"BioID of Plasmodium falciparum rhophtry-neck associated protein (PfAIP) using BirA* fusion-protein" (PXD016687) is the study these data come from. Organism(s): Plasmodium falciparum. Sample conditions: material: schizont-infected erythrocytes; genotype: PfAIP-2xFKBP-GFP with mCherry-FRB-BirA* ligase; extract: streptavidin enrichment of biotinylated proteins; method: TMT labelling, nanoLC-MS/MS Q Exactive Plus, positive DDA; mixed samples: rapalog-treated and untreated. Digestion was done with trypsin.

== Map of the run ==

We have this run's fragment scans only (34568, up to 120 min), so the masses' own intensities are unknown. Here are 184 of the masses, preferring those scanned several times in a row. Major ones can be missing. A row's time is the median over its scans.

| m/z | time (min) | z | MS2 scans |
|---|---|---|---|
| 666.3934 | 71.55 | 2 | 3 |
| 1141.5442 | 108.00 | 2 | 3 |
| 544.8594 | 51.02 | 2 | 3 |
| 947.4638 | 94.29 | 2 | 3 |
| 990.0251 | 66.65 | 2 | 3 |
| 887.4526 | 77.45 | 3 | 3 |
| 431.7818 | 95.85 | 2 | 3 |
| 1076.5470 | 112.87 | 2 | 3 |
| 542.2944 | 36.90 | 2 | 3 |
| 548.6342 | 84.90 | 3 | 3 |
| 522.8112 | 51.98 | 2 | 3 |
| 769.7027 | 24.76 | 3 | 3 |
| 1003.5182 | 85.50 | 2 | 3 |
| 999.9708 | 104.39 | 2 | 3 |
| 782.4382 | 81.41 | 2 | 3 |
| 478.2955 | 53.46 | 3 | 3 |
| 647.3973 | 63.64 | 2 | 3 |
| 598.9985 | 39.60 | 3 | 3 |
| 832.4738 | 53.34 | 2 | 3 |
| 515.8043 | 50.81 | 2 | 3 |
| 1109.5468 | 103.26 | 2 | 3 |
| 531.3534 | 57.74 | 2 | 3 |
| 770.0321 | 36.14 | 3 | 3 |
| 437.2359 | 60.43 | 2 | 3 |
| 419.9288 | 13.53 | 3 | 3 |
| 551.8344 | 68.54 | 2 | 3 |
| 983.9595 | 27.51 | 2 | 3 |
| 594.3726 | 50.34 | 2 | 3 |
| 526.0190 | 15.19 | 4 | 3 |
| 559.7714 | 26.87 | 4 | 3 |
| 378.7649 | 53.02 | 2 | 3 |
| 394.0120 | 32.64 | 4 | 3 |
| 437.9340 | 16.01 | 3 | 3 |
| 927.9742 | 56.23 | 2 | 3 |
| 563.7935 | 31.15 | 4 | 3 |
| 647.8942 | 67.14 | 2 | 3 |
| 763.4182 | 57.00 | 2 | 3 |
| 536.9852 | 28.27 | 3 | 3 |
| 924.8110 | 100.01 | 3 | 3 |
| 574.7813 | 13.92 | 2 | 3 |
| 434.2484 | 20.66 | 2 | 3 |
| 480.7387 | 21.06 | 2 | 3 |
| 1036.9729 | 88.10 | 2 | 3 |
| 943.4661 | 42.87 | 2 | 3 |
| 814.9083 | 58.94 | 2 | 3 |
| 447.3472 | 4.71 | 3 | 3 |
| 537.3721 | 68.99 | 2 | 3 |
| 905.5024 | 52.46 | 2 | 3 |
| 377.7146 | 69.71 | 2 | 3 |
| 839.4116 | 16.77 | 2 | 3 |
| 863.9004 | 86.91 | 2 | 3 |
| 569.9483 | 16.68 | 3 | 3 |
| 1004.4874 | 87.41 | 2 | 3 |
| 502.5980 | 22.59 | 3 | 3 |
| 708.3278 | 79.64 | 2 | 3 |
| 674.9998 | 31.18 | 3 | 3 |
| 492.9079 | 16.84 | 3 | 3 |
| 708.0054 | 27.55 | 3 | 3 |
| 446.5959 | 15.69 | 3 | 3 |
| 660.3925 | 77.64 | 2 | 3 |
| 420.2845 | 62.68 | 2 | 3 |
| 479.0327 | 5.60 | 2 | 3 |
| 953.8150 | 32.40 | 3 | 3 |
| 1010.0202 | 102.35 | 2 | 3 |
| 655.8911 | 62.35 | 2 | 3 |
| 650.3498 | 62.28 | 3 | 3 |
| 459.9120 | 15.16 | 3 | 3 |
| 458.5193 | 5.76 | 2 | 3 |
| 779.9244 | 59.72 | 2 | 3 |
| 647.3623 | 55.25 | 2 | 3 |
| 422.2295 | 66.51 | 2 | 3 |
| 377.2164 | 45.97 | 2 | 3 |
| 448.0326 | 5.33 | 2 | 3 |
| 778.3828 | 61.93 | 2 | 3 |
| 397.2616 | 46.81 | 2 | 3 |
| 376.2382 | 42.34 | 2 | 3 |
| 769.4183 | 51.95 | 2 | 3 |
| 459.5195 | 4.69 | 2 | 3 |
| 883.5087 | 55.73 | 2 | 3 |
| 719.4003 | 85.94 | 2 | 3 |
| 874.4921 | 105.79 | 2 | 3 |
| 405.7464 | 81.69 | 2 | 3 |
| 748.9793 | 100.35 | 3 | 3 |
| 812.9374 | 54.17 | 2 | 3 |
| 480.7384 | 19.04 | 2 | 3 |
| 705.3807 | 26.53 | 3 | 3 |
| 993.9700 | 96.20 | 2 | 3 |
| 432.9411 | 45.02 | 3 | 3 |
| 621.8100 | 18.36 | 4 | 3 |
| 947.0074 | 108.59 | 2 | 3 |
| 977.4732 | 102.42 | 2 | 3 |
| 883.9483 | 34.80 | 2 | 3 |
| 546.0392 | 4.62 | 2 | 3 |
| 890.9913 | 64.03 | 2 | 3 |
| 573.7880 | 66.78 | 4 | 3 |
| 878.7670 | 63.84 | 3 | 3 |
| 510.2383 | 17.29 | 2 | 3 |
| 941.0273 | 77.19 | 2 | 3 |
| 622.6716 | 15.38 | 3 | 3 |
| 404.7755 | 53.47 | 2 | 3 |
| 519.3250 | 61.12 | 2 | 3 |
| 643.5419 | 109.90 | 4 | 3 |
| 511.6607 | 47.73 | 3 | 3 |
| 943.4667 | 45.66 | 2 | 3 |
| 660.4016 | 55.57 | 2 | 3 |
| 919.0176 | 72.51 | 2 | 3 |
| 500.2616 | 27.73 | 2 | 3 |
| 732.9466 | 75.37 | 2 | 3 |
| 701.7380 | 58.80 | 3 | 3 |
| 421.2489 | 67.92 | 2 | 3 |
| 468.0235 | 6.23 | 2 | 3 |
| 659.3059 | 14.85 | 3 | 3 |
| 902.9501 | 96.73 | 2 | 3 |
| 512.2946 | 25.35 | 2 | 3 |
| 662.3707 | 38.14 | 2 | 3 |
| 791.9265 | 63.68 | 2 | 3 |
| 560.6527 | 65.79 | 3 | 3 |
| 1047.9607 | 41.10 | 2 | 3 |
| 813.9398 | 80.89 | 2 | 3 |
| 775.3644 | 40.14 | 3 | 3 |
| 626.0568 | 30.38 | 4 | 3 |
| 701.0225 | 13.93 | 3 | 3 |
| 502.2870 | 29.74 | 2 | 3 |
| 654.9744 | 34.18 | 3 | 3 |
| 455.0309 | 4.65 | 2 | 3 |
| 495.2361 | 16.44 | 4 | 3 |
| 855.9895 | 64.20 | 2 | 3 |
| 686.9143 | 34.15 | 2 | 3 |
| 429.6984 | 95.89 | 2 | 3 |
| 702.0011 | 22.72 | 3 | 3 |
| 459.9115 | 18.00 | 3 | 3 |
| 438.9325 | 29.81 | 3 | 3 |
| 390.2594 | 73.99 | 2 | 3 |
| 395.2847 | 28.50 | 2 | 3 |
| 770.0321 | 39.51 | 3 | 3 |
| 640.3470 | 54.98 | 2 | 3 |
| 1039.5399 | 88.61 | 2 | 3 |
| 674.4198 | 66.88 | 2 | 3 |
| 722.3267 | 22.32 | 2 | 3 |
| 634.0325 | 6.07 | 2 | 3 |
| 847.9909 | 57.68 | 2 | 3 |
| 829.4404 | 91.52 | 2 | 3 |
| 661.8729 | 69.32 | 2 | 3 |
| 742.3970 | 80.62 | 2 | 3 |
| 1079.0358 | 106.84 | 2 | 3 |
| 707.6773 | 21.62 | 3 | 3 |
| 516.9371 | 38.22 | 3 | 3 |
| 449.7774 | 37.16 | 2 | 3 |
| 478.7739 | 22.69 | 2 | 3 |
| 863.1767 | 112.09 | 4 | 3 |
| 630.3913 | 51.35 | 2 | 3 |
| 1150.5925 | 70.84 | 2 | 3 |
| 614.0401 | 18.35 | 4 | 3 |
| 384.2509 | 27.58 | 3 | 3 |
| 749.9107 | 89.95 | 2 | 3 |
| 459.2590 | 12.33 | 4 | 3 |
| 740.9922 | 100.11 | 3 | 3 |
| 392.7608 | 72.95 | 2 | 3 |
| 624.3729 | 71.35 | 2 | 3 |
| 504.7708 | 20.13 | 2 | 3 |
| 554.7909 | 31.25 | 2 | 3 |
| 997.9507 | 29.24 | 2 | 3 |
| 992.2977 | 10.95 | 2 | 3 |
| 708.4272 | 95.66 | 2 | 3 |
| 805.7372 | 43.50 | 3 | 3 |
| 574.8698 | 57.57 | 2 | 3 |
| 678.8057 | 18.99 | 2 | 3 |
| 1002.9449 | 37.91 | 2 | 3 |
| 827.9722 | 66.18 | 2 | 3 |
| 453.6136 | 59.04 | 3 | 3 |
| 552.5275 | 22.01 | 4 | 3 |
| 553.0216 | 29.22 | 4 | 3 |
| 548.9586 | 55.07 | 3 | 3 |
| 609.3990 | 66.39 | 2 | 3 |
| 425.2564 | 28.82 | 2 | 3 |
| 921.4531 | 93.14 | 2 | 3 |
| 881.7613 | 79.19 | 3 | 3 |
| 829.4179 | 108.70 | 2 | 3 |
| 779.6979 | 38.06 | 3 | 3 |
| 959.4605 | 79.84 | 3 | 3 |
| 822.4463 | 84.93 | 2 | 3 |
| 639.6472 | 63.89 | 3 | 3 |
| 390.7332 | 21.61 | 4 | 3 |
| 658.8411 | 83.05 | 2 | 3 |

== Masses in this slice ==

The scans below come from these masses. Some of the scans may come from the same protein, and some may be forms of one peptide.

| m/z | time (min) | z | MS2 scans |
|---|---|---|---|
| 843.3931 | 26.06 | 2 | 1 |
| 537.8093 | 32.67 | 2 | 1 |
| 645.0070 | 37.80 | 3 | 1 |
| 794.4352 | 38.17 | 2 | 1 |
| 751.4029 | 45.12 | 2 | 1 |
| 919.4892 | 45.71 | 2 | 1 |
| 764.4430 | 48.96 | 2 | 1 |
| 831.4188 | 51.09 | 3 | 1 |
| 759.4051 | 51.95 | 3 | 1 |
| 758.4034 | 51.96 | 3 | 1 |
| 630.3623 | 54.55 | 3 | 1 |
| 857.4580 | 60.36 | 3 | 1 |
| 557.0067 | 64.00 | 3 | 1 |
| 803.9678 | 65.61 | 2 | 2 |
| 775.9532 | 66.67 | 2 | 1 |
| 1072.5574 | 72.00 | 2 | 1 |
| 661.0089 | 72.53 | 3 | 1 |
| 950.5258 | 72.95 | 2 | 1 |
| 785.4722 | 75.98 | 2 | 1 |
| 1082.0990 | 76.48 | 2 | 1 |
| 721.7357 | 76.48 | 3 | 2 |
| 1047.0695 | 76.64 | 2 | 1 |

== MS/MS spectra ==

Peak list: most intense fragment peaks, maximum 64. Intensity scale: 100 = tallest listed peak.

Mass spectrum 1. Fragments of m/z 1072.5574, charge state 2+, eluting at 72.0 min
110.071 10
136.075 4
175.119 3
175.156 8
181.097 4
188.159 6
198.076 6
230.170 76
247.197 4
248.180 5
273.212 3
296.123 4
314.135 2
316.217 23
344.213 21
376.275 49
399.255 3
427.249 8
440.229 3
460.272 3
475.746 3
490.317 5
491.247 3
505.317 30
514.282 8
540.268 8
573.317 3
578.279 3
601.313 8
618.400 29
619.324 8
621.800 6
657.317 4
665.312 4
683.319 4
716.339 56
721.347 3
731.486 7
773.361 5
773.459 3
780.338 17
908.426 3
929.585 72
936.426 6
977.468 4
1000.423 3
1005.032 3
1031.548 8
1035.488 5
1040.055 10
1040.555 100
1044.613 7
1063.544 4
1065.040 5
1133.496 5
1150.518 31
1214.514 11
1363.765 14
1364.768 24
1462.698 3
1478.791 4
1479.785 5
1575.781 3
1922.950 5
Peptide: [+229.1629]-NM[+15.9949]SSN[+0.9840]GYVDPTIIEK[+229.1629] as its M+1 isotope
Assignment confidence: 90%
Marked peaks: Imm-Y (136.075) | cleaved tag (230.170) | internal-DPT-H2O (296.123) | internal-DPT (314.135) | a1 (316.217) | b1 (344.213) | y1 (376.275) | b2-CH4SO (427.249) | b2 (491.247) | y2 (505.317) | b3-CH4SO (514.282) | b3 (578.279) | b4-CH4SO (601.313) | y3 (618.400) | b4 (665.312) | b5-CH4SO (716.339) | y4 (731.486) | b6-CH4SO (773.361) | b5 (780.338) | y6 (929.585) | b7-CH4SO (936.426) | b7 (1000.423) | b8-CH4SO (1035.488) | prec-CH4SO^2+ (1040.055) | prec-CH4SO^2+ isotope (1040.555) | y7 (1044.613) | prec-NH3^2+ (1063.544) | b9-CH4SO (1150.518) | b9 (1214.514) | y10 (1363.765) | y10 isotope (1364.768) | y11 (1478.791) | y11 isotope (1479.785)

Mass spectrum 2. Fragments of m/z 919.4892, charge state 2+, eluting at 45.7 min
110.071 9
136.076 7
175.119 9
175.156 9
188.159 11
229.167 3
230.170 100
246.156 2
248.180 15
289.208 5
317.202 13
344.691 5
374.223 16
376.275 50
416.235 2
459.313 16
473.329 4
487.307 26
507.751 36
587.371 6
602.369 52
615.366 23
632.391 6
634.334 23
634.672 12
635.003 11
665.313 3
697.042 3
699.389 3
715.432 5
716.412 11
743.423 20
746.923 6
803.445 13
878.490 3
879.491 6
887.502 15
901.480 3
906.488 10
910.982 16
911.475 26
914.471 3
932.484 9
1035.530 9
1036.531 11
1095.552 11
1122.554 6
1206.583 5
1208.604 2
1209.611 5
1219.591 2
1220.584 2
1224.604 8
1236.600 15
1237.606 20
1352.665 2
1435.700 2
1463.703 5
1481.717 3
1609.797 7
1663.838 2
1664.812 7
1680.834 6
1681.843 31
Peptide: [+229.1629]-SGLQQYESNPEK[+229.1629]
Assignment confidence: 99%
Marked peaks: Imm-Y (136.076) | cleaved tag (230.170) | a1 (289.208) | b1 (317.202) | b2 (374.223) | y1 (376.275) | a3 (459.313) | b3 (487.307) | a4 (587.371) | y3 (602.369) | b4 (615.366) | y4-NH3 (699.389) | a5 (715.432) | y4 (716.412) | b5 (743.423) | y5 (803.445) | a6 (878.490) | b6 (906.488) | y6-H2O (914.471) | y6 (932.484) | b7 (1035.530) | b7 isotope (1036.531) | y7 (1095.552) | b8 (1122.554) | y8-NH3 (1206.583) | a9 (1208.604) | b9 (1236.600) | b9 isotope (1237.606)

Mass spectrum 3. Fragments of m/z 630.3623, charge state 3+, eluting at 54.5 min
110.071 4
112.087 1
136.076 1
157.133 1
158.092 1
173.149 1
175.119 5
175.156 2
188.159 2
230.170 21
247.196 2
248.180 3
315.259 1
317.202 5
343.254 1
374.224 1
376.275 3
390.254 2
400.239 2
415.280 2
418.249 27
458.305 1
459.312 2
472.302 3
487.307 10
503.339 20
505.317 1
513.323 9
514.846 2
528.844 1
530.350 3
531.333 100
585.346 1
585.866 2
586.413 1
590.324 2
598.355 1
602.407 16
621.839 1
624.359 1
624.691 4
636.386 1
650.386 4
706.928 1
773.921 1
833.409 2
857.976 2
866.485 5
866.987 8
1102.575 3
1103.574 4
Peptide: [+229.1629]-IK[+229.1629]ENINEISTNR
Assignment confidence: 80%
Marked peaks: Imm-R-NH3 (112.087) | y1-NH3 (158.092) | y1 (175.119) | cleaved tag (230.170) | a1 (315.259) | b1 (343.254) | b3^2+ (415.280) | b4^2+ (472.302) | b5^2+ (528.844) | b6^2+ (585.866) | y5 (590.324) | prec-H2O^3+ (624.359) | prec-NH3^3+ (624.691) | b7^2+ (650.386) | b8^2+ (706.928) | y11^2+ (773.921) | y7 (833.409)

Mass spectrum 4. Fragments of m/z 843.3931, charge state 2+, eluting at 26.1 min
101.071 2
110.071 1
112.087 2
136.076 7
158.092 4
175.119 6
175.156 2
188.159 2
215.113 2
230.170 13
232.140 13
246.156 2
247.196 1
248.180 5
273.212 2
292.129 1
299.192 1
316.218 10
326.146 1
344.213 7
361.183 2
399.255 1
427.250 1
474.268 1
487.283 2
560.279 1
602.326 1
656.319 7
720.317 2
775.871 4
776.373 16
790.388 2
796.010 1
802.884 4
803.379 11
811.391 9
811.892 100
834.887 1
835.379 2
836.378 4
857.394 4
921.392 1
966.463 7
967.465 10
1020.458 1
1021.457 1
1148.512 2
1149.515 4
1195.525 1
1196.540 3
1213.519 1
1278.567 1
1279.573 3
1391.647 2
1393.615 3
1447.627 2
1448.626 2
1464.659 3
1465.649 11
Peptide: [+229.1629]-NM[+15.9949]NDSNYQIEGR
Assignment confidence: 99%
Marked peaks: Imm-Q (101.071) | Imm-R-NH3 (112.087) | Imm-Y (136.076) | y1-NH3 (158.092) | y1 (175.119) | y2-NH3 (215.113) | cleaved tag (230.170) | y2 (232.140) | a1 (316.218) | b1 (344.213) | y3 (361.183) | b2-CH4SO (427.250) | y4 (474.268) | y5 (602.326) | b4-CH4SO (656.319) | b4 (720.317) | prec-CH4SO^2+ (811.391) | b6-CH4SO (857.394) | b6 (921.392) | y8 (966.463) | b7-CH4SO (1020.458) | b7-CH4SO isotope (1021.457) | b8-CH4SO (1148.512) | y10 (1195.525) | y11-CH4SO (1278.567)

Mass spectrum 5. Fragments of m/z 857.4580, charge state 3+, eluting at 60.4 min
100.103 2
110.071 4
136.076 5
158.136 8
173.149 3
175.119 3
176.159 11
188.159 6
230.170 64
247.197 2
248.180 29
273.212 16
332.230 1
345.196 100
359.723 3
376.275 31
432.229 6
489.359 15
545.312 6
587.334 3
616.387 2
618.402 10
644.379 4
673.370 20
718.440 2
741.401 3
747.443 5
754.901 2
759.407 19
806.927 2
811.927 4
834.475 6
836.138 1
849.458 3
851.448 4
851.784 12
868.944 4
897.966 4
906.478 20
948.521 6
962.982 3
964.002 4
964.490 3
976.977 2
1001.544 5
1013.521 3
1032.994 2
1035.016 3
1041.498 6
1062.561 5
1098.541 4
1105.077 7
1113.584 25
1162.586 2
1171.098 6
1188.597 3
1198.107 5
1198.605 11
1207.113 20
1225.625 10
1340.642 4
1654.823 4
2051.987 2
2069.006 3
Peptide: [+229.1629]-N[+0.9840]SLVDNK[+229.1629]DYNNSEELK[+229.1629]
Assignment confidence: 99%
Marked peaks: Imm-Y (136.076) | cleaved tag (230.170) | b1 (345.196) | y1 (376.275) | b2 (432.229) | y2 (489.359) | b3 (545.312) | internal-DNK[+229.1629] (587.334) | a4 (616.387) | y3 (618.402) | b4 (644.379) | b8^2+ (673.370) | b5-H2O (741.401) | y4 (747.443) | b9^2+ (754.901) | b5 (759.407) | b10^2+ (811.927) | y5 (834.475) | y10^2+ (849.458) | prec-H2O^3+ (851.448) | prec-NH3^3+ (851.784) | b11^2+ (868.944) | y11-NH3^2+ (897.966) | y11^2+ (906.478) | y6 (948.521) | b13^2+ (976.977) | y13^2+ (1013.521) | b14-NH3^2+ (1032.994) | b14^2+ (1041.498) | y7 (1062.561) | y15-NH3^2+ (1105.077) | y15^2+ (1113.584) | y8 (1225.625) | y9 (1340.642)

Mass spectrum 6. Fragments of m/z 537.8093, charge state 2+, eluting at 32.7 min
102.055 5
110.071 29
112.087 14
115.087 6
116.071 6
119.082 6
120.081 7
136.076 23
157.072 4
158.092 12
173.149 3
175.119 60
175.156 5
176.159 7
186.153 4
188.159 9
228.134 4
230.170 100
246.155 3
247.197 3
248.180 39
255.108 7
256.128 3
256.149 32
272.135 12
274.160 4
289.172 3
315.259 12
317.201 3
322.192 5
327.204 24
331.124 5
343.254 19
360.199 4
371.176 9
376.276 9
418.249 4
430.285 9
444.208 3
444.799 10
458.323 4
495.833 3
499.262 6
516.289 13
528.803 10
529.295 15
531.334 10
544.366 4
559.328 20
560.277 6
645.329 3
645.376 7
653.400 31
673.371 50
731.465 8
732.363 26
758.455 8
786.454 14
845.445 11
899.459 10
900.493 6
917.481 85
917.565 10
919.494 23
Peptide: [+229.1629]-ISENLNR
Assignment confidence: 98%
Marked peaks: Imm-E (102.055) | Imm-R-NH3 (112.087) | y1-NH3 (158.092) | y1 (175.119) | cleaved tag (230.170) | y2-NH3 (272.135) | a1 (315.259) | internal-SEN (331.124) | b1 (343.254) | b2 (430.285) | internal-SENL (444.208) | y4-NH3 (499.262) | y4 (516.289) | prec-H2O^2+ (528.803) | prec-NH3^2+ (529.295) | a3 (531.334) | b3 (559.328) | y5 (645.329) | a4 (645.376) | b4 (673.371) | y6 (732.363) | a5 (758.455) | b5 (786.454) | b6 (900.493)

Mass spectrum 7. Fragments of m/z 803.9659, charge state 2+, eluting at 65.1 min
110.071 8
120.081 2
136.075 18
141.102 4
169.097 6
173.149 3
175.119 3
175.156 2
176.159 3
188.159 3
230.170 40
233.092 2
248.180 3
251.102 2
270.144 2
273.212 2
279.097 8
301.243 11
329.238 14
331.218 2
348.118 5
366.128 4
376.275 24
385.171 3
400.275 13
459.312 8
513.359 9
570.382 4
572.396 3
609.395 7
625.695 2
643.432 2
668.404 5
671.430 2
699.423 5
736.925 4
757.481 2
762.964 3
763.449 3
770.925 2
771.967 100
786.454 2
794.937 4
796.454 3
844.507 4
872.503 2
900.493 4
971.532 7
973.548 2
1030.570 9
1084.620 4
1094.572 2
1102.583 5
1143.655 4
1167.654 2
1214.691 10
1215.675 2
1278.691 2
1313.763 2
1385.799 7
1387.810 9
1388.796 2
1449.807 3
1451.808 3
Peptide: [+229.1629]-VALGESNALM[+15.9949]K[+229.1629]
Assignment confidence: 99%
Marked peaks: cleaved tag (230.170) | a1 (301.243) | b1 (329.238) | y1 (376.275) | b2 (400.275) | y2-CH4SO (459.312) | b3 (513.359) | b4 (570.382) | y3-CH4SO (572.396) | y4-CH4SO (643.432) | a5 (671.430) | b5 (699.423) | prec-CH4SO^2+ (771.967) | b6 (786.454) | y6-CH4SO (844.507) | a7 (872.503) | b7 (900.493) | b8 (971.532) | y7-CH4SO (973.548) | y8-CH4SO (1030.570) | b9 (1084.620) | y8 (1094.572) | y9-CH4SO (1143.655) | b10-CH4SO (1167.654) | y10-CH4SO (1214.691) | y10 (1278.691)

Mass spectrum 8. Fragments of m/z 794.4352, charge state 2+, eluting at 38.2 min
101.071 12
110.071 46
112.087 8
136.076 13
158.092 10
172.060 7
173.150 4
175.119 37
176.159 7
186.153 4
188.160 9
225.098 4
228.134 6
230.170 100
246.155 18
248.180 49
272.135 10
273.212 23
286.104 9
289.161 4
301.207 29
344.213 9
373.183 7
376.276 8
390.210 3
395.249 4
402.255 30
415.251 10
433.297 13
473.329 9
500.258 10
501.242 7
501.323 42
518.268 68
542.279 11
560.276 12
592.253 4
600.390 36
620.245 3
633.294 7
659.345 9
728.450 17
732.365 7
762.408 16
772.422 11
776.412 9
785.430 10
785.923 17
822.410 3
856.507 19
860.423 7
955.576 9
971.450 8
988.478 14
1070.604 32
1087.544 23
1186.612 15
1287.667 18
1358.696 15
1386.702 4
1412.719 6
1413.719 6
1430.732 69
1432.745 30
Peptide: [+229.1629]-ATVVQQVDQTNR
Assignment confidence: 99%
Marked peaks: Imm-Q (101.071) | Imm-R-NH3 (112.087) | y1-NH3 (158.092) | y1 (175.119) | internal-VQ (228.134) | cleaved tag (230.170) | y2-NH3 (272.135) | a1 (273.212) | y2 (289.161) | b1 (301.207) | y3-NH3 (373.183) | y3 (390.210) | b2 (402.255) | a3 (473.329) | y4-H2O (500.258) | y4-NH3 (501.242) | b3 (501.323) | y4 (518.268) | b4 (600.390) | y5 (633.294) | b5 (728.450) | y6 (732.365) | prec-H2O^2+ (785.430) | prec-NH3^2+ (785.923) | b6 (856.507) | y7 (860.423) | b7 (955.576) | y8-NH3 (971.450) | y8 (988.478) | b8 (1070.604) | y9 (1087.544) | y10 (1186.612) | y11 (1287.667)

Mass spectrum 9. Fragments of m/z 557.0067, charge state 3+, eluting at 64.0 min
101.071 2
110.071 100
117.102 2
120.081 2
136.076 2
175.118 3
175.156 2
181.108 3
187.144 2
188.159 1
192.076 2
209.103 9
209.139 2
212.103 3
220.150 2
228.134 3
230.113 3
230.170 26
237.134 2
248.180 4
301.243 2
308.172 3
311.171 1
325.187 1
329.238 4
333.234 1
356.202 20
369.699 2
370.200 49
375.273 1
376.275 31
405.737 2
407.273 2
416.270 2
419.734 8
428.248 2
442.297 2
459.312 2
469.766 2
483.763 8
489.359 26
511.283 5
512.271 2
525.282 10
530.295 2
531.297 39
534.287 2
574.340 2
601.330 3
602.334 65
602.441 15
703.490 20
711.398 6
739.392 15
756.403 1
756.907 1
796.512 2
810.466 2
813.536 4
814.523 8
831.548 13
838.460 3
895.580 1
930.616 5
Peptide: [+229.1629]-VSDAHVQTLLK[+229.1629]
Assignment confidence: 99%
Marked peaks: Imm-Q (101.071) | Imm-H (110.071) | internal-AH-CO (181.108) | internal-AH (209.103) | internal-HV-CO (209.139) | internal-QT-H2O (212.103) | internal-VQ (228.134) | internal-QT (230.113) | cleaved tag (230.170) | internal-HV (237.134) | a1 (301.243) | internal-AHV (308.172) | b1 (329.238) | b5^2+ (370.200) | y1 (376.275) | y5-H2O^2+ (407.273) | b2 (416.270) | b6^2+ (419.734) | b7^2+ (483.763) | y2 (489.359) | b8-H2O^2+ (525.282) | b3 (531.297) | b8^2+ (534.287) | a4 (574.340) | b4 (602.334) | y3 (602.441) | y4 (703.490) | a5 (711.398) | b5 (739.392) | a6 (810.466) | y5-H2O (813.536) | y5-NH3 (814.523) | y5 (831.548) | b6 (838.460) | y6 (930.616)

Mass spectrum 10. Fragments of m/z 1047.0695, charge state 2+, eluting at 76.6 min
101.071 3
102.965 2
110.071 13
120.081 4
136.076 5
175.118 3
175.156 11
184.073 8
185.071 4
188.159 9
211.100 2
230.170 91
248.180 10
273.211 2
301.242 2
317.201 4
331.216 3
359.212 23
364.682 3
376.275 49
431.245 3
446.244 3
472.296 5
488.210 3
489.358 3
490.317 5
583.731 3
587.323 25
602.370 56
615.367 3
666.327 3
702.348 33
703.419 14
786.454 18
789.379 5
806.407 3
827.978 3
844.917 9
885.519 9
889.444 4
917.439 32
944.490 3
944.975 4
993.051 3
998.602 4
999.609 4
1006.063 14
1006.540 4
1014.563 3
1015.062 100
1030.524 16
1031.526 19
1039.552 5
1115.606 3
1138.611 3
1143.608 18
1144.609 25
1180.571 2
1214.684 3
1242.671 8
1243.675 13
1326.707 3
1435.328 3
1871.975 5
Peptide: [+229.1629]-ELDDSQIIVM[+15.9949]TPEK[+229.1629] as its M+1 isotope
Assignment confidence: 99%
Marked peaks: Imm-Q (101.071) | cleaved tag (230.170) | a1 (331.216) | b1 (359.212) | y1 (376.275) | b2 (472.296) | b3 (587.323) | y3 (602.370) | b4 (702.348) | y4 (703.419) | y5-CH4SO (786.454) | b5 (789.379) | y6-CH4SO (885.519) | a6 (889.444) | b6 (917.439) | y7-CH4SO (998.602) | y7-CH4SO isotope (999.609) | prec-CH4SO^2+ (1014.563) | prec-CH4SO^2+ isotope (1015.062) | b7 (1030.524) | b7 isotope (1031.526) | a8 (1115.606) | b8 (1143.608) | b8 isotope (1144.609) | a9 (1214.684) | b9 (1242.671) | b9 isotope (1243.675)

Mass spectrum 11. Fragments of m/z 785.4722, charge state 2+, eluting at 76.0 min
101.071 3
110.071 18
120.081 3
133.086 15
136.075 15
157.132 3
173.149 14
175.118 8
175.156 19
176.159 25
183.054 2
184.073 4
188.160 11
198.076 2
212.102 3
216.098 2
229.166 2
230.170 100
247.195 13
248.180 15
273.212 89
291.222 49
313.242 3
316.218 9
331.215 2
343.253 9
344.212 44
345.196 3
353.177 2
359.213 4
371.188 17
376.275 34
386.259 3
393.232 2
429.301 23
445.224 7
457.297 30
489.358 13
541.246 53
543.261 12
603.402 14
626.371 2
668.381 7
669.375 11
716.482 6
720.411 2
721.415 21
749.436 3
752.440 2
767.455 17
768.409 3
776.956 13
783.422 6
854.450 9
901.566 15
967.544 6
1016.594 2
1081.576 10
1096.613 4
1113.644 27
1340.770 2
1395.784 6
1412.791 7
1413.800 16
Peptide: [+229.1629]-NLPDNALNIK[+229.1629]
Assignment confidence: 99%
Marked peaks: cleaved tag (230.170) | a1 (316.218) | b1 (344.212) | y1 (376.275) | a2 (429.301) | b2 (457.297) | y2 (489.358) | y3 (603.402) | b4 (669.375) | y4 (716.482) | prec-NH3^2+ (776.956) | b5 (783.422) | b6 (854.450) | y6 (901.566) | b7 (967.544) | y7 (1016.594) | b8 (1081.576) | y8-NH3 (1096.613) | y8 (1113.644)

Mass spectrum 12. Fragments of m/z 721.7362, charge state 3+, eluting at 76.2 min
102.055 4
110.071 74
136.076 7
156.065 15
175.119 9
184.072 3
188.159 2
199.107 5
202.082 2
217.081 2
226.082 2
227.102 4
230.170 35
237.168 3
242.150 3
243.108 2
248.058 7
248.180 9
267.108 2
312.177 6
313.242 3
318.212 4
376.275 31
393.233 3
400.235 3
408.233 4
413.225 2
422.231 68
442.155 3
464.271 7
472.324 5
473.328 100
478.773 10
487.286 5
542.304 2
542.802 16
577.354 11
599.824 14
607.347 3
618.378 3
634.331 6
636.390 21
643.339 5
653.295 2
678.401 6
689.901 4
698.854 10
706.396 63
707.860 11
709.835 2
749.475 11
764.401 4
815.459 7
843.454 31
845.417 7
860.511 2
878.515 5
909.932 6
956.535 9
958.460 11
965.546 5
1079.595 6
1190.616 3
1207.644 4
Peptide: [+229.1629]-YALEHIQNSELYPK[+229.1629]
Assignment confidence: 99%
Marked peaks: Imm-E (102.055) | Imm-H (110.071) | Imm-Y (136.076) | internal-NS-H2O (184.072) | internal-NS (202.082) | internal-SE (217.081) | cleaved tag (230.170) | y2^2+ (237.168) | internal-IQ (242.150) | internal-QN (243.108) | internal-EH (267.108) | y1 (376.275) | b1 (393.233) | b5-H2O^2+ (413.225) | b5^2+ (422.231) | b2 (464.271) | y2 (473.328) | b6^2+ (478.773) | b7^2+ (542.802) | b3 (577.354) | b8^2+ (599.824) | y3-H2O (618.378) | b9-H2O^2+ (634.331) | y3 (636.390) | b9^2+ (643.339) | a4 (678.401) | b10-H2O^2+ (698.854) | b4 (706.396) | b10^2+ (707.860) | y4 (749.475) | b11^2+ (764.401) | a5 (815.459) | b5 (843.454) | y5-H2O (860.511) | y5 (878.515) | b6 (956.535) | y6 (965.546) | y7 (1079.595) | y8-NH3 (1190.616) | y8 (1207.644)

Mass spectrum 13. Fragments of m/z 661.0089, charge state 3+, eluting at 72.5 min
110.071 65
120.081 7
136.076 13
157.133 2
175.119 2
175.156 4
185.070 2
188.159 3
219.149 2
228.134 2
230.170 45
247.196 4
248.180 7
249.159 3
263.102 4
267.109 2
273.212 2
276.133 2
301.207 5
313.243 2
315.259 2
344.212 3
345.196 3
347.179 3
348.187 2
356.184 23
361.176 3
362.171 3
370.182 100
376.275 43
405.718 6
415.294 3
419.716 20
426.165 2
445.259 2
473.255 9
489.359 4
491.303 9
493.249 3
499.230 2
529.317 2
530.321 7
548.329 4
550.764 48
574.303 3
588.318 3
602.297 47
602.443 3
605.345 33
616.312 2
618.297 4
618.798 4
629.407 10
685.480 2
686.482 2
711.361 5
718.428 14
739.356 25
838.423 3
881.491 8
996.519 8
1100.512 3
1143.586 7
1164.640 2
Peptide: [+229.1629]-NEEHVFDYINDK[+229.1629]
Assignment confidence: 99%
Marked peaks: Imm-H (110.071) | Imm-F (120.081) | Imm-Y (136.076) | internal-IN (228.134) | cleaved tag (230.170) | internal-FD (263.102) | internal-EH (267.109) | b1 (344.212) | b4-H2O^2+ (361.176) | internal-VFD (362.171) | b4^2+ (370.182) | y1 (376.275) | b5^2+ (419.716) | internal-FDY (426.165) | a2 (445.259) | b2 (473.255) | y2 (491.303) | b6^2+ (493.249) | internal-HVFD (499.230) | b7^2+ (550.764) | a3 (574.303) | y3-NH3 (588.318) | b3 (602.297) | y3 (605.345) | a4 (711.361) | y4 (718.428) | b4 (739.356) | b5 (838.423) | y5 (881.491) | y6 (996.519) | b7 (1100.512) | y7 (1143.586)

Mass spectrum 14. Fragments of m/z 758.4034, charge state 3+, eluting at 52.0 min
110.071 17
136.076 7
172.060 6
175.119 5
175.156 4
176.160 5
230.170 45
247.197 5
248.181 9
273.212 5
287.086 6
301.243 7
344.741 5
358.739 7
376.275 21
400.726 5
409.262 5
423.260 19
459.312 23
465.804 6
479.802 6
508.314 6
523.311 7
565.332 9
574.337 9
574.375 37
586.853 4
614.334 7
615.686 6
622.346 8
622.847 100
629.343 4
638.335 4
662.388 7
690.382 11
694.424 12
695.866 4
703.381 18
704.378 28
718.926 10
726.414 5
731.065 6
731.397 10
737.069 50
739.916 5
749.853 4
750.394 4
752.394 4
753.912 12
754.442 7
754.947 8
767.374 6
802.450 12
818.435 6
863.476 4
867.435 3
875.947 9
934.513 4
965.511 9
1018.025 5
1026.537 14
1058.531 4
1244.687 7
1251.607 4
Peptide: [+229.1629]-K[+229.1629]EELGNDYVEDM[+15.9949]K[+229.1629]
Assignment confidence: 99%
Marked peaks: Imm-Y (136.076) | cleaved tag (230.170) | b2^2+ (358.739) | y1 (376.275) | b3^2+ (423.260) | y2-CH4SO (459.312) | b4^2+ (479.802) | b5^2+ (508.314) | y2 (523.311) | b6^2+ (565.332) | y3-CH4SO (574.337) | b7-NH3^2+ (614.334) | b7^2+ (622.847) | y3 (638.335) | b8-NH3^2+ (695.866) | y4-CH4SO (703.381) | b8^2+ (704.378) | prec-CH4SO^3+ (737.069) | prec-H2O^3+ (752.394) | b9^2+ (753.912) | y4 (767.374) | y5-CH4SO (802.450) | b10^2+ (818.435) | b11-NH3^2+ (867.435) | b11^2+ (875.947) | y6-CH4SO (965.511) | b7 (1244.687) | y9-CH4SO (1251.607)

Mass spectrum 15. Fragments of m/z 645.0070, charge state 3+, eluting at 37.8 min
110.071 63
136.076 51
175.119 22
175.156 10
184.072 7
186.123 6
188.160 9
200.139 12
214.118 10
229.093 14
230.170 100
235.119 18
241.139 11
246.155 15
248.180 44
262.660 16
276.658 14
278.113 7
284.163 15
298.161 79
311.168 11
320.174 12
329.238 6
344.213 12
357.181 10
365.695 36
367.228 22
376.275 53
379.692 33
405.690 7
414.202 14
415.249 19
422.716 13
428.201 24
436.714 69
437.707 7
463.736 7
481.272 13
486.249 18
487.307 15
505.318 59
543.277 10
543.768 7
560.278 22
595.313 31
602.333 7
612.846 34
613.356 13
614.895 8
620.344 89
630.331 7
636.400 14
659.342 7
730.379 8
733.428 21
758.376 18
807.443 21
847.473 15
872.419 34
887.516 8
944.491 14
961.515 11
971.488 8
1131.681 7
Peptide: [+229.1629]-HNNYNVNNIDEK[+229.1629] as its M+1 isotope
Assignment confidence: 99%
Marked peaks: Imm-H (110.071) | Imm-Y (136.076) | internal-NV-CO (186.123) | internal-NV (214.118) | internal-NN (229.093) | cleaved tag (230.170) | b2^2+ (241.139) | internal-NY (278.113) | b3^2+ (298.161) | b1 (367.228) | y1 (376.275) | b4^2+ (379.692) | b5-NH3^2+ (428.201) | b5^2+ (436.714) | b2 (481.272) | b6^2+ (486.249) | y2-H2O (487.307) | y2 (505.318) | b3 (595.313) | y3-H2O (602.333) | y3 (620.344) | a4 (730.379) | y4 (733.428) | b4 (758.376) | y5 (847.473) | b5 (872.419) | y6-NH3 (944.491) | y6 (961.515) | b6 (971.488)

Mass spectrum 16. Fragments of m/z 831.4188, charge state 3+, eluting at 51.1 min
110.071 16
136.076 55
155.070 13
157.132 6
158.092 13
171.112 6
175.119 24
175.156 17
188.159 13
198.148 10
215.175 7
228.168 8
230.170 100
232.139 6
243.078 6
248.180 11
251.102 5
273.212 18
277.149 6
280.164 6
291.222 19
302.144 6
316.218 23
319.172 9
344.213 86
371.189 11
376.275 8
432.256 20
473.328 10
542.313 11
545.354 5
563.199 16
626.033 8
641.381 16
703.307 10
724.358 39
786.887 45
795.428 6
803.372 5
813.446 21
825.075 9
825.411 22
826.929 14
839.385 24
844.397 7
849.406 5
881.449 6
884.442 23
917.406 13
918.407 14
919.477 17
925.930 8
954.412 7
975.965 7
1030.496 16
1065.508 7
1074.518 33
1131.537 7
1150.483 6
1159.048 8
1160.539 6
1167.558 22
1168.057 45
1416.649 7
Peptide: [+229.1629]-NPTVYDSSSK[+229.1629]DDYEISGR as its M+1 isotope
Assignment confidence: 99%
Marked peaks: Imm-Y (136.076) | y1-NH3 (158.092) | y1 (175.119) | cleaved tag (230.170) | y2 (232.139) | y3-NH3 (302.144) | a1 (316.218) | y3 (319.172) | b1 (344.213) | y4 (432.256) | b3 (542.313) | b4 (641.381) | y6 (724.358) | y12^2+ (786.887) | prec-H2O^3+ (825.075) | prec-NH3^3+ (825.411) | b11^2+ (826.929) | y7 (839.385) | y13^2+ (844.397) | b12^2+ (884.442) | b6 (919.477) | y14^2+ (925.930) | y8 (954.412) | b14^2+ (1030.496) | y17-H2O^2+ (1065.508) | y17^2+ (1074.518)

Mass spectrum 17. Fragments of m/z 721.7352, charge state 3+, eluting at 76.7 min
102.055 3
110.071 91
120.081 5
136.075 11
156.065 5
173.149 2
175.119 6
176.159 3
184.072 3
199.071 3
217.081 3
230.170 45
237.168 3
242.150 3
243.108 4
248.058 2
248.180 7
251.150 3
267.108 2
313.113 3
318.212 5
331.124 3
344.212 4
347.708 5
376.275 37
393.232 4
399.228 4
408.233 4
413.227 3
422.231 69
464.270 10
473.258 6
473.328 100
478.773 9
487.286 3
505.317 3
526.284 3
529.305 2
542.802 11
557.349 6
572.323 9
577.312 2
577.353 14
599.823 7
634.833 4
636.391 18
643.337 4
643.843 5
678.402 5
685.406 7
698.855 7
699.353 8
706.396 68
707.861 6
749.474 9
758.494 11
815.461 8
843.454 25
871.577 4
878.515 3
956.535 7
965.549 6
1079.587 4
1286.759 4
Same precursor as scan 12. Shared peaks include scan 12's y1, y2, y2^2+, y3, y4, y5, y6 and y7.
Peptide: [+229.1629]-YALEHIQNSELYPK[+229.1629]
Assignment confidence: 99%
Marked peaks: Imm-E (102.055) | Imm-H (110.071) | Imm-Y (136.075) | internal-SE-H2O (199.071) | internal-SE (217.081) | cleaved tag (230.170) | y2^2+ (237.168) | internal-IQ (242.150) | internal-QN (243.108) | internal-HI (251.150) | internal-EH (267.108) | internal-NSE-H2O (313.113) | internal-NSE (331.124) | y1 (376.275) | b1 (393.232) | b5-H2O^2+ (413.227) | b5^2+ (422.231) | b2 (464.270) | y2 (473.328) | b6^2+ (478.773) | b7^2+ (542.802) | b3 (577.353) | b8^2+ (599.823) | y3 (636.391) | b9^2+ (643.337) | b9^2+ isotope (643.843) | a4 (678.402) | b10-H2O^2+ (698.855) | b10-NH3^2+ (699.353) | b4 (706.396) | b10^2+ (707.861) | y4 (749.474) | a5 (815.461) | b5 (843.454) | y5 (878.515) | b6 (956.535) | y6 (965.549) | y7 (1079.587)

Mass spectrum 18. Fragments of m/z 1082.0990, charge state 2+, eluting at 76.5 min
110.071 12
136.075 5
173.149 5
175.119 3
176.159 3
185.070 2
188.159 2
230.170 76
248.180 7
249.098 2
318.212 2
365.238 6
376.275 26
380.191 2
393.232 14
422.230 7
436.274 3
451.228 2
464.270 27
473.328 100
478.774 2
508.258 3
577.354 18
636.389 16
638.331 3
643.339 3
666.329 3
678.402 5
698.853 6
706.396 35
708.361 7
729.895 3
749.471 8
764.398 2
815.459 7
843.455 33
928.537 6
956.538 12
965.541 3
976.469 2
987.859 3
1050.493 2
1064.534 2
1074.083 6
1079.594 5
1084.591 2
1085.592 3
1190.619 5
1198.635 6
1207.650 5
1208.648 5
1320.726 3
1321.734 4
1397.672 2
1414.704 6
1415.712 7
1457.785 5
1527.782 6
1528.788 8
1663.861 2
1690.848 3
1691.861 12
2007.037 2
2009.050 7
Same neutral mass as scan 17, in a different charge state and at about the same time. The peaks in common include that scan's b6, b9^2+, y1, y2, y3, y4, y6 and y7.
Peptide: [+229.1629]-YALEHIQNSELYPK[+229.1629]
Assignment confidence: 99%
Marked peaks: Imm-H (110.071) | Imm-Y (136.075) | cleaved tag (230.170) | a1 (365.238) | y1 (376.275) | internal-LEH (380.191) | b1 (393.232) | a2 (436.274) | internal-ALEH (451.228) | b2 (464.270) | y2 (473.328) | b3 (577.354) | y3 (636.389) | b9^2+ (643.339) | a4 (678.402) | b10-H2O^2+ (698.853) | b4 (706.396) | y4 (749.471) | b11^2+ (764.398) | a5 (815.459) | b5 (843.455) | a6 (928.537) | b6 (956.538) | y6 (965.541) | y7 (1079.594) | b7 (1084.591) | b7 isotope (1085.592) | y8-NH3 (1190.619) | b8 (1198.635) | y8 (1207.650) | y8 isotope (1208.648) | y9 (1320.726) | y9 isotope (1321.734) | b10-NH3 (1397.672) | b10 (1414.704) | b10 isotope (1415.712) | y10 (1457.785) | b11 (1527.782) | b11 isotope (1528.788) | b12 (1690.848)

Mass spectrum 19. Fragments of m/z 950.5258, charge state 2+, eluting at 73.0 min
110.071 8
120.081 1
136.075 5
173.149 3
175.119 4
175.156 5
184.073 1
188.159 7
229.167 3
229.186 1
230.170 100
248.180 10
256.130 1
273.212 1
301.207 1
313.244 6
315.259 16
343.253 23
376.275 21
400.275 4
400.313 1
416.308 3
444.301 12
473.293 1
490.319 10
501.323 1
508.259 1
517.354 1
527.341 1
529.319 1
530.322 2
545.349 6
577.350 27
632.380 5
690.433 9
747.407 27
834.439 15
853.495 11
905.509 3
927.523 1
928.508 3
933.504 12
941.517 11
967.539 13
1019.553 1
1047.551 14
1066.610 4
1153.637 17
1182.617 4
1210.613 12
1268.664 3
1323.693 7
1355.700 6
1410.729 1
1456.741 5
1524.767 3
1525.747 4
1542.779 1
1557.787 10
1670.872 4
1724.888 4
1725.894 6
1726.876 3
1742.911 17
Peptide: [+229.1629]-LTTSDSVNYLSNK[+229.1629]
Assignment confidence: 99%
Marked peaks: Imm-Y (136.075) | cleaved tag (230.170) | a1 (315.259) | b1 (343.253) | y1 (376.275) | a2 (416.308) | b2 (444.301) | y2-NH3 (473.293) | y2 (490.319) | a3 (517.354) | b3-H2O (527.341) | b3 (545.349) | y3 (577.350) | b4 (632.380) | y4 (690.433) | b5 (747.407) | b6 (834.439) | y5 (853.495) | a7 (905.509) | b7 (933.504) | prec-H2O^2+ (941.517) | y6 (967.539) | a8 (1019.553) | b8 (1047.551) | y7 (1066.610) | y8 (1153.637) | a9 (1182.617) | b9 (1210.613) | y9 (1268.664) | b10 (1323.693) | y10 (1355.700) | b11 (1410.729) | y11 (1456.741) | b12 (1524.767) | y12 (1557.787)

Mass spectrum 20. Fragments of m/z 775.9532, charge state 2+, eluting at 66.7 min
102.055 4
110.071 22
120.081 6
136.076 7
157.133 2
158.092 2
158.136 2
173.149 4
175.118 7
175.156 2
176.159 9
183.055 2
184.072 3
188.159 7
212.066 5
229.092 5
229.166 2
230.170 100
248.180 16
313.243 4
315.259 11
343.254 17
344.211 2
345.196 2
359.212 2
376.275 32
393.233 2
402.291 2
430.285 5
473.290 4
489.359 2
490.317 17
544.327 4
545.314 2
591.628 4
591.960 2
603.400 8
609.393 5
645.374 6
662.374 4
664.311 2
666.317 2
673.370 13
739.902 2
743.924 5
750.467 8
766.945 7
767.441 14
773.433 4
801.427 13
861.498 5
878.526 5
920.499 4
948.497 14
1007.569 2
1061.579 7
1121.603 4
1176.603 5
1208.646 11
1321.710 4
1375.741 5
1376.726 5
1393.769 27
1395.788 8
Peptide: [+229.1629]-LSNEQFINK[+229.1629]
Assignment confidence: 99%
Marked peaks: Imm-E (102.055) | Imm-F (120.081) | cleaved tag (230.170) | a1 (315.259) | b1 (343.254) | y1 (376.275) | a2 (402.291) | b2 (430.285) | y2-NH3 (473.290) | y2 (490.317) | b3 (544.327) | y3 (603.400) | a4 (645.374) | b4 (673.370) | y4 (750.467) | prec-H2O^2+ (766.945) | prec-NH3^2+ (767.441) | a5 (773.433) | b5 (801.427) | y5-NH3 (861.498) | y5 (878.526) | a6 (920.499) | b6 (948.497) | y6 (1007.569) | b7 (1061.579) | y7 (1121.603) | y8 (1208.646)

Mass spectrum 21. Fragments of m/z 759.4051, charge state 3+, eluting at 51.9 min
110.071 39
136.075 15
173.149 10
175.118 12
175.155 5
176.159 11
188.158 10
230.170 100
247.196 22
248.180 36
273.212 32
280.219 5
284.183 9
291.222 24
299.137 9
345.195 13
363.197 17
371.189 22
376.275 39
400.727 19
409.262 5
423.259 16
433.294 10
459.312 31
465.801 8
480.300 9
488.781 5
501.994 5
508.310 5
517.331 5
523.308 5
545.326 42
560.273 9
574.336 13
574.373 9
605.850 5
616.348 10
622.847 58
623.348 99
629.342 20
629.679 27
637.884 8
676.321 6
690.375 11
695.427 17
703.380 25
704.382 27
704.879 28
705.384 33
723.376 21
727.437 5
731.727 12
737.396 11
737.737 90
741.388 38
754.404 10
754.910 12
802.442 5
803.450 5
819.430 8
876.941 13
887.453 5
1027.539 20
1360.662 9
Peptide: [+229.1629]-K[+229.1629]EELGNDYVEDM[+15.9949]K[+229.1629] as its M+3 isotope
Assignment confidence: 50%
Could also be: [+229.1629]-K[+229.1629]EELGN[+0.9840]DYVEDM[+15.9949]K[+229.1629] as its M+2 isotope (confidence 5%)
Marked peaks (first sequence): Imm-Y (136.075) | cleaved tag (230.170) | y1 (376.275) | b3^2+ (423.259) | y2-CH4SO (459.312) | b5^2+ (508.310) | y2 (523.308) | y3-CH4SO (574.336) | b7^2+ (622.847) | b7^2+ isotope (623.348) | y4-CH4SO (703.380) | b8^2+ (704.382) | b8^2+ isotope (704.879) | b8^2+ 2nd isotope (705.384)

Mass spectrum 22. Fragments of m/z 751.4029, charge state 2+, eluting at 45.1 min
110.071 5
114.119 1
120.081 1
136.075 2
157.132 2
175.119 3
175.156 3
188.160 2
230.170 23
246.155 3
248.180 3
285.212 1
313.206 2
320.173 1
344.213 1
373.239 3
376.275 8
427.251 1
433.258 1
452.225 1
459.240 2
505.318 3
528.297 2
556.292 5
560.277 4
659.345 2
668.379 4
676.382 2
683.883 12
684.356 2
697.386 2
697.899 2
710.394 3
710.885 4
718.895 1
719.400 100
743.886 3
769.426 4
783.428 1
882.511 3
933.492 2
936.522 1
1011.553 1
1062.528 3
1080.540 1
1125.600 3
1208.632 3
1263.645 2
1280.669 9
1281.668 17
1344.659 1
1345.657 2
Peptide: [+229.1629]-M[+15.9949]NELTYEK[+229.1629]
Assignment confidence: 90%
Marked peaks: Imm-Y (136.075) | cleaved tag (230.170) | y1 (376.275) | b2-CH4SO (427.251) | y2 (505.318) | b3-CH4SO (556.292) | y3 (668.379) | prec-CH4SO^2+ (719.400) | y4 (769.426) | y5 (882.511) | y6 (1011.553) | b7-CH4SO (1062.528) | y7 (1125.600)

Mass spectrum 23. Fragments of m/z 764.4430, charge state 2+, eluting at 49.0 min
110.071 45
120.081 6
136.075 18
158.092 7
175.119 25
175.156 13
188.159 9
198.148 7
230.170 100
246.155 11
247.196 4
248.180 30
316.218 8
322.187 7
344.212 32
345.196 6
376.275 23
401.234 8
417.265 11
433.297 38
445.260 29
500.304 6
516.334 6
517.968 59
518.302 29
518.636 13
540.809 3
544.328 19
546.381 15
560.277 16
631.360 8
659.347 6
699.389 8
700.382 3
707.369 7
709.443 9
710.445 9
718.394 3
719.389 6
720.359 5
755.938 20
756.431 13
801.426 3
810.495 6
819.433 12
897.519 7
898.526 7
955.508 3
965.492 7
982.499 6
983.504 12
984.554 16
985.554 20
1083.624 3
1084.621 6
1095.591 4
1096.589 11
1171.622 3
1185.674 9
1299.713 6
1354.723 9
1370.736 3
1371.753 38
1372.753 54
Peptide: [+229.1629]-NTVSSTYIGK[+229.1629]
Assignment confidence: 99%
Marked peaks: Imm-Y (136.075) | cleaved tag (230.170) | a1 (316.218) | b1 (344.212) | y1 (376.275) | a2 (417.265) | y2 (433.297) | b2 (445.260) | a3 (516.334) | b3 (544.328) | y3 (546.381) | b4 (631.360) | b5-H2O (700.382) | y4 (709.443) | b5 (718.394) | b6-H2O (801.426) | y5 (810.495) | b6 (819.433) | y6 (897.519) | y6 isotope (898.526) | b7 (982.499) | y7 (984.554) | y7 isotope (985.554) | y8 (1083.624) | b8 (1095.591)

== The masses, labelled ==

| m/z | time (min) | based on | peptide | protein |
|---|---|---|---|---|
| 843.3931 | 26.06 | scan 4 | [+229.1629]-NM[+15.9949]NDSNYQIEGR | Glideosome-associated connector (A0A5K1K8J3) |
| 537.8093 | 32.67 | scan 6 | [+229.1629]-ISENLNR | Merozoite surface protein MSA180 (Q8IJQ4) |
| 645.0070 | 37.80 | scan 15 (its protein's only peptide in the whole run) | [+229.1629]-HNNYNVNNIDEK[+229.1629] as its M+1 isotope | PDEalpha (rests on one peptide) |
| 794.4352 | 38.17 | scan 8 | [+229.1629]-ATVVQQVDQTNR | Putative erythrocyte membrane protein (C5HEI9) |
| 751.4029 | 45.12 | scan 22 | [+229.1629]-M[+15.9949]NELTYEK[+229.1629] | Pre-mRNA-splicing helicase BRR2, putative (Q8IFP1) |
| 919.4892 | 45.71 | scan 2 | [+229.1629]-SGLQQYESNPEK[+229.1629] | Glideosome-associated connector (A0A5K1K8J3) |
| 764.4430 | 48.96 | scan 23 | [+229.1629]-NTVSSTYIGK[+229.1629] | Pre-mRNA-splicing helicase BRR2, putative (Q8IFP1) |
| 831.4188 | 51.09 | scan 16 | [+229.1629]-NPTVYDSSSK[+229.1629]DDYEISGR as its M+1 isotope | Glideosome-associated connector (A0A5K1K8J3) |
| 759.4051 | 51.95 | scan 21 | [+229.1629]-K[+229.1629]EELGNDYVEDM[+15.9949]K[+229.1629] as its M+3 isotope (only a guess) | Glideosome-associated connector (A0A5K1K8J3), if the peptide is right |
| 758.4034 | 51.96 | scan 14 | [+229.1629]-K[+229.1629]EELGNDYVEDM[+15.9949]K[+229.1629] | Glideosome-associated connector (A0A5K1K8J3) |
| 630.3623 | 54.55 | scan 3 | [+229.1629]-IK[+229.1629]ENINEISTNR (uncertain) | FHA domain-containing protein, putative (Q8IEN7), if the peptide is right |
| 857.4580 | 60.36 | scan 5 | [+229.1629]-N[+0.9840]SLVDNK[+229.1629]DYNNSEELK[+229.1629] | Merozoite surface protein MSA180 (Q8IJQ4) |
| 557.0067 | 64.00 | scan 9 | [+229.1629]-VSDAHVQTLLK[+229.1629] | Glideosome-associated connector (A0A5K1K8J3) |
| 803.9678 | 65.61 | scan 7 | [+229.1629]-VALGESNALM[+15.9949]K[+229.1629] | Putative erythrocyte membrane protein (C5HEI9) |
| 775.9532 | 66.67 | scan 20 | [+229.1629]-LSNEQFINK[+229.1629] | Merozoite surface protein MSA180 (Q8IJQ4) |
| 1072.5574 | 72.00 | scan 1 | [+229.1629]-NM[+15.9949]SSN[+0.9840]GYVDPTIIEK[+229.1629] as its M+1 isotope | Glideosome-associated connector (A0A5K1K8J3) |
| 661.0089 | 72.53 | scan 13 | [+229.1629]-NEEHVFDYINDK[+229.1629] | Pre-mRNA-splicing helicase BRR2, putative (Q8IFP1) |
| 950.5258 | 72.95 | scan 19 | [+229.1629]-LTTSDSVNYLSNK[+229.1629] | Glideosome-associated connector (A0A5K1K8J3) |
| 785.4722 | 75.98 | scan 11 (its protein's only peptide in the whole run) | [+229.1629]-NLPDNALNIK[+229.1629] | Plasmodium RESA N-terminal domain-containing protein (C0H4Z6) (rests on one peptide) |
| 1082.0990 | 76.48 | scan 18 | [+229.1629]-YALEHIQNSELYPK[+229.1629] | Merozoite surface protein MSA180 (Q8IJQ4) |
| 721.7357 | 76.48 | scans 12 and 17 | [+229.1629]-YALEHIQNSELYPK[+229.1629] | Merozoite surface protein MSA180 (Q8IJQ4) |
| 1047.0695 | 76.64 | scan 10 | [+229.1629]-ELDDSQIIVM[+15.9949]TPEK[+229.1629] as its M+1 isotope | Pre-mRNA-splicing helicase BRR2, putative (Q8IFP1) |

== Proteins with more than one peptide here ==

- Scans 1, 2, 4, 9, 14, 16 and 19: 7 peptides of Glideosome-associated connector (PF3D7_1361800, A0A5K1K8J3). These scans cover residues 137-148, 224-238, 321-332, 520-532, 896-913, 1644-1656 and 1878-1888 of its 2605 residues. Scan 21 may belong here too.
- Scans 5, 6, 12, 17, 18 and 20: 4 peptides of Merozoite surface protein MSA180 (PF3D7_1014100, Q8IJQ4). These scans cover residues 44-73, 1225-1233 and 1341-1347 of its 1455 residues.
- Scans 7 and 8: 2 peptides of Putative erythrocyte membrane protein (C5HEI9). These scans cover residues 188-198 and 463-474 of its 659 residues.
- Scans 10, 13, 22 and 23: 4 peptides of Pre-mRNA-splicing helicase BRR2, putative (PF3D7_0422500, Q8IFP1). These scans cover residues 814-827, 1025-1032, 1375-1384 and 2286-2297 of its 2874 residues.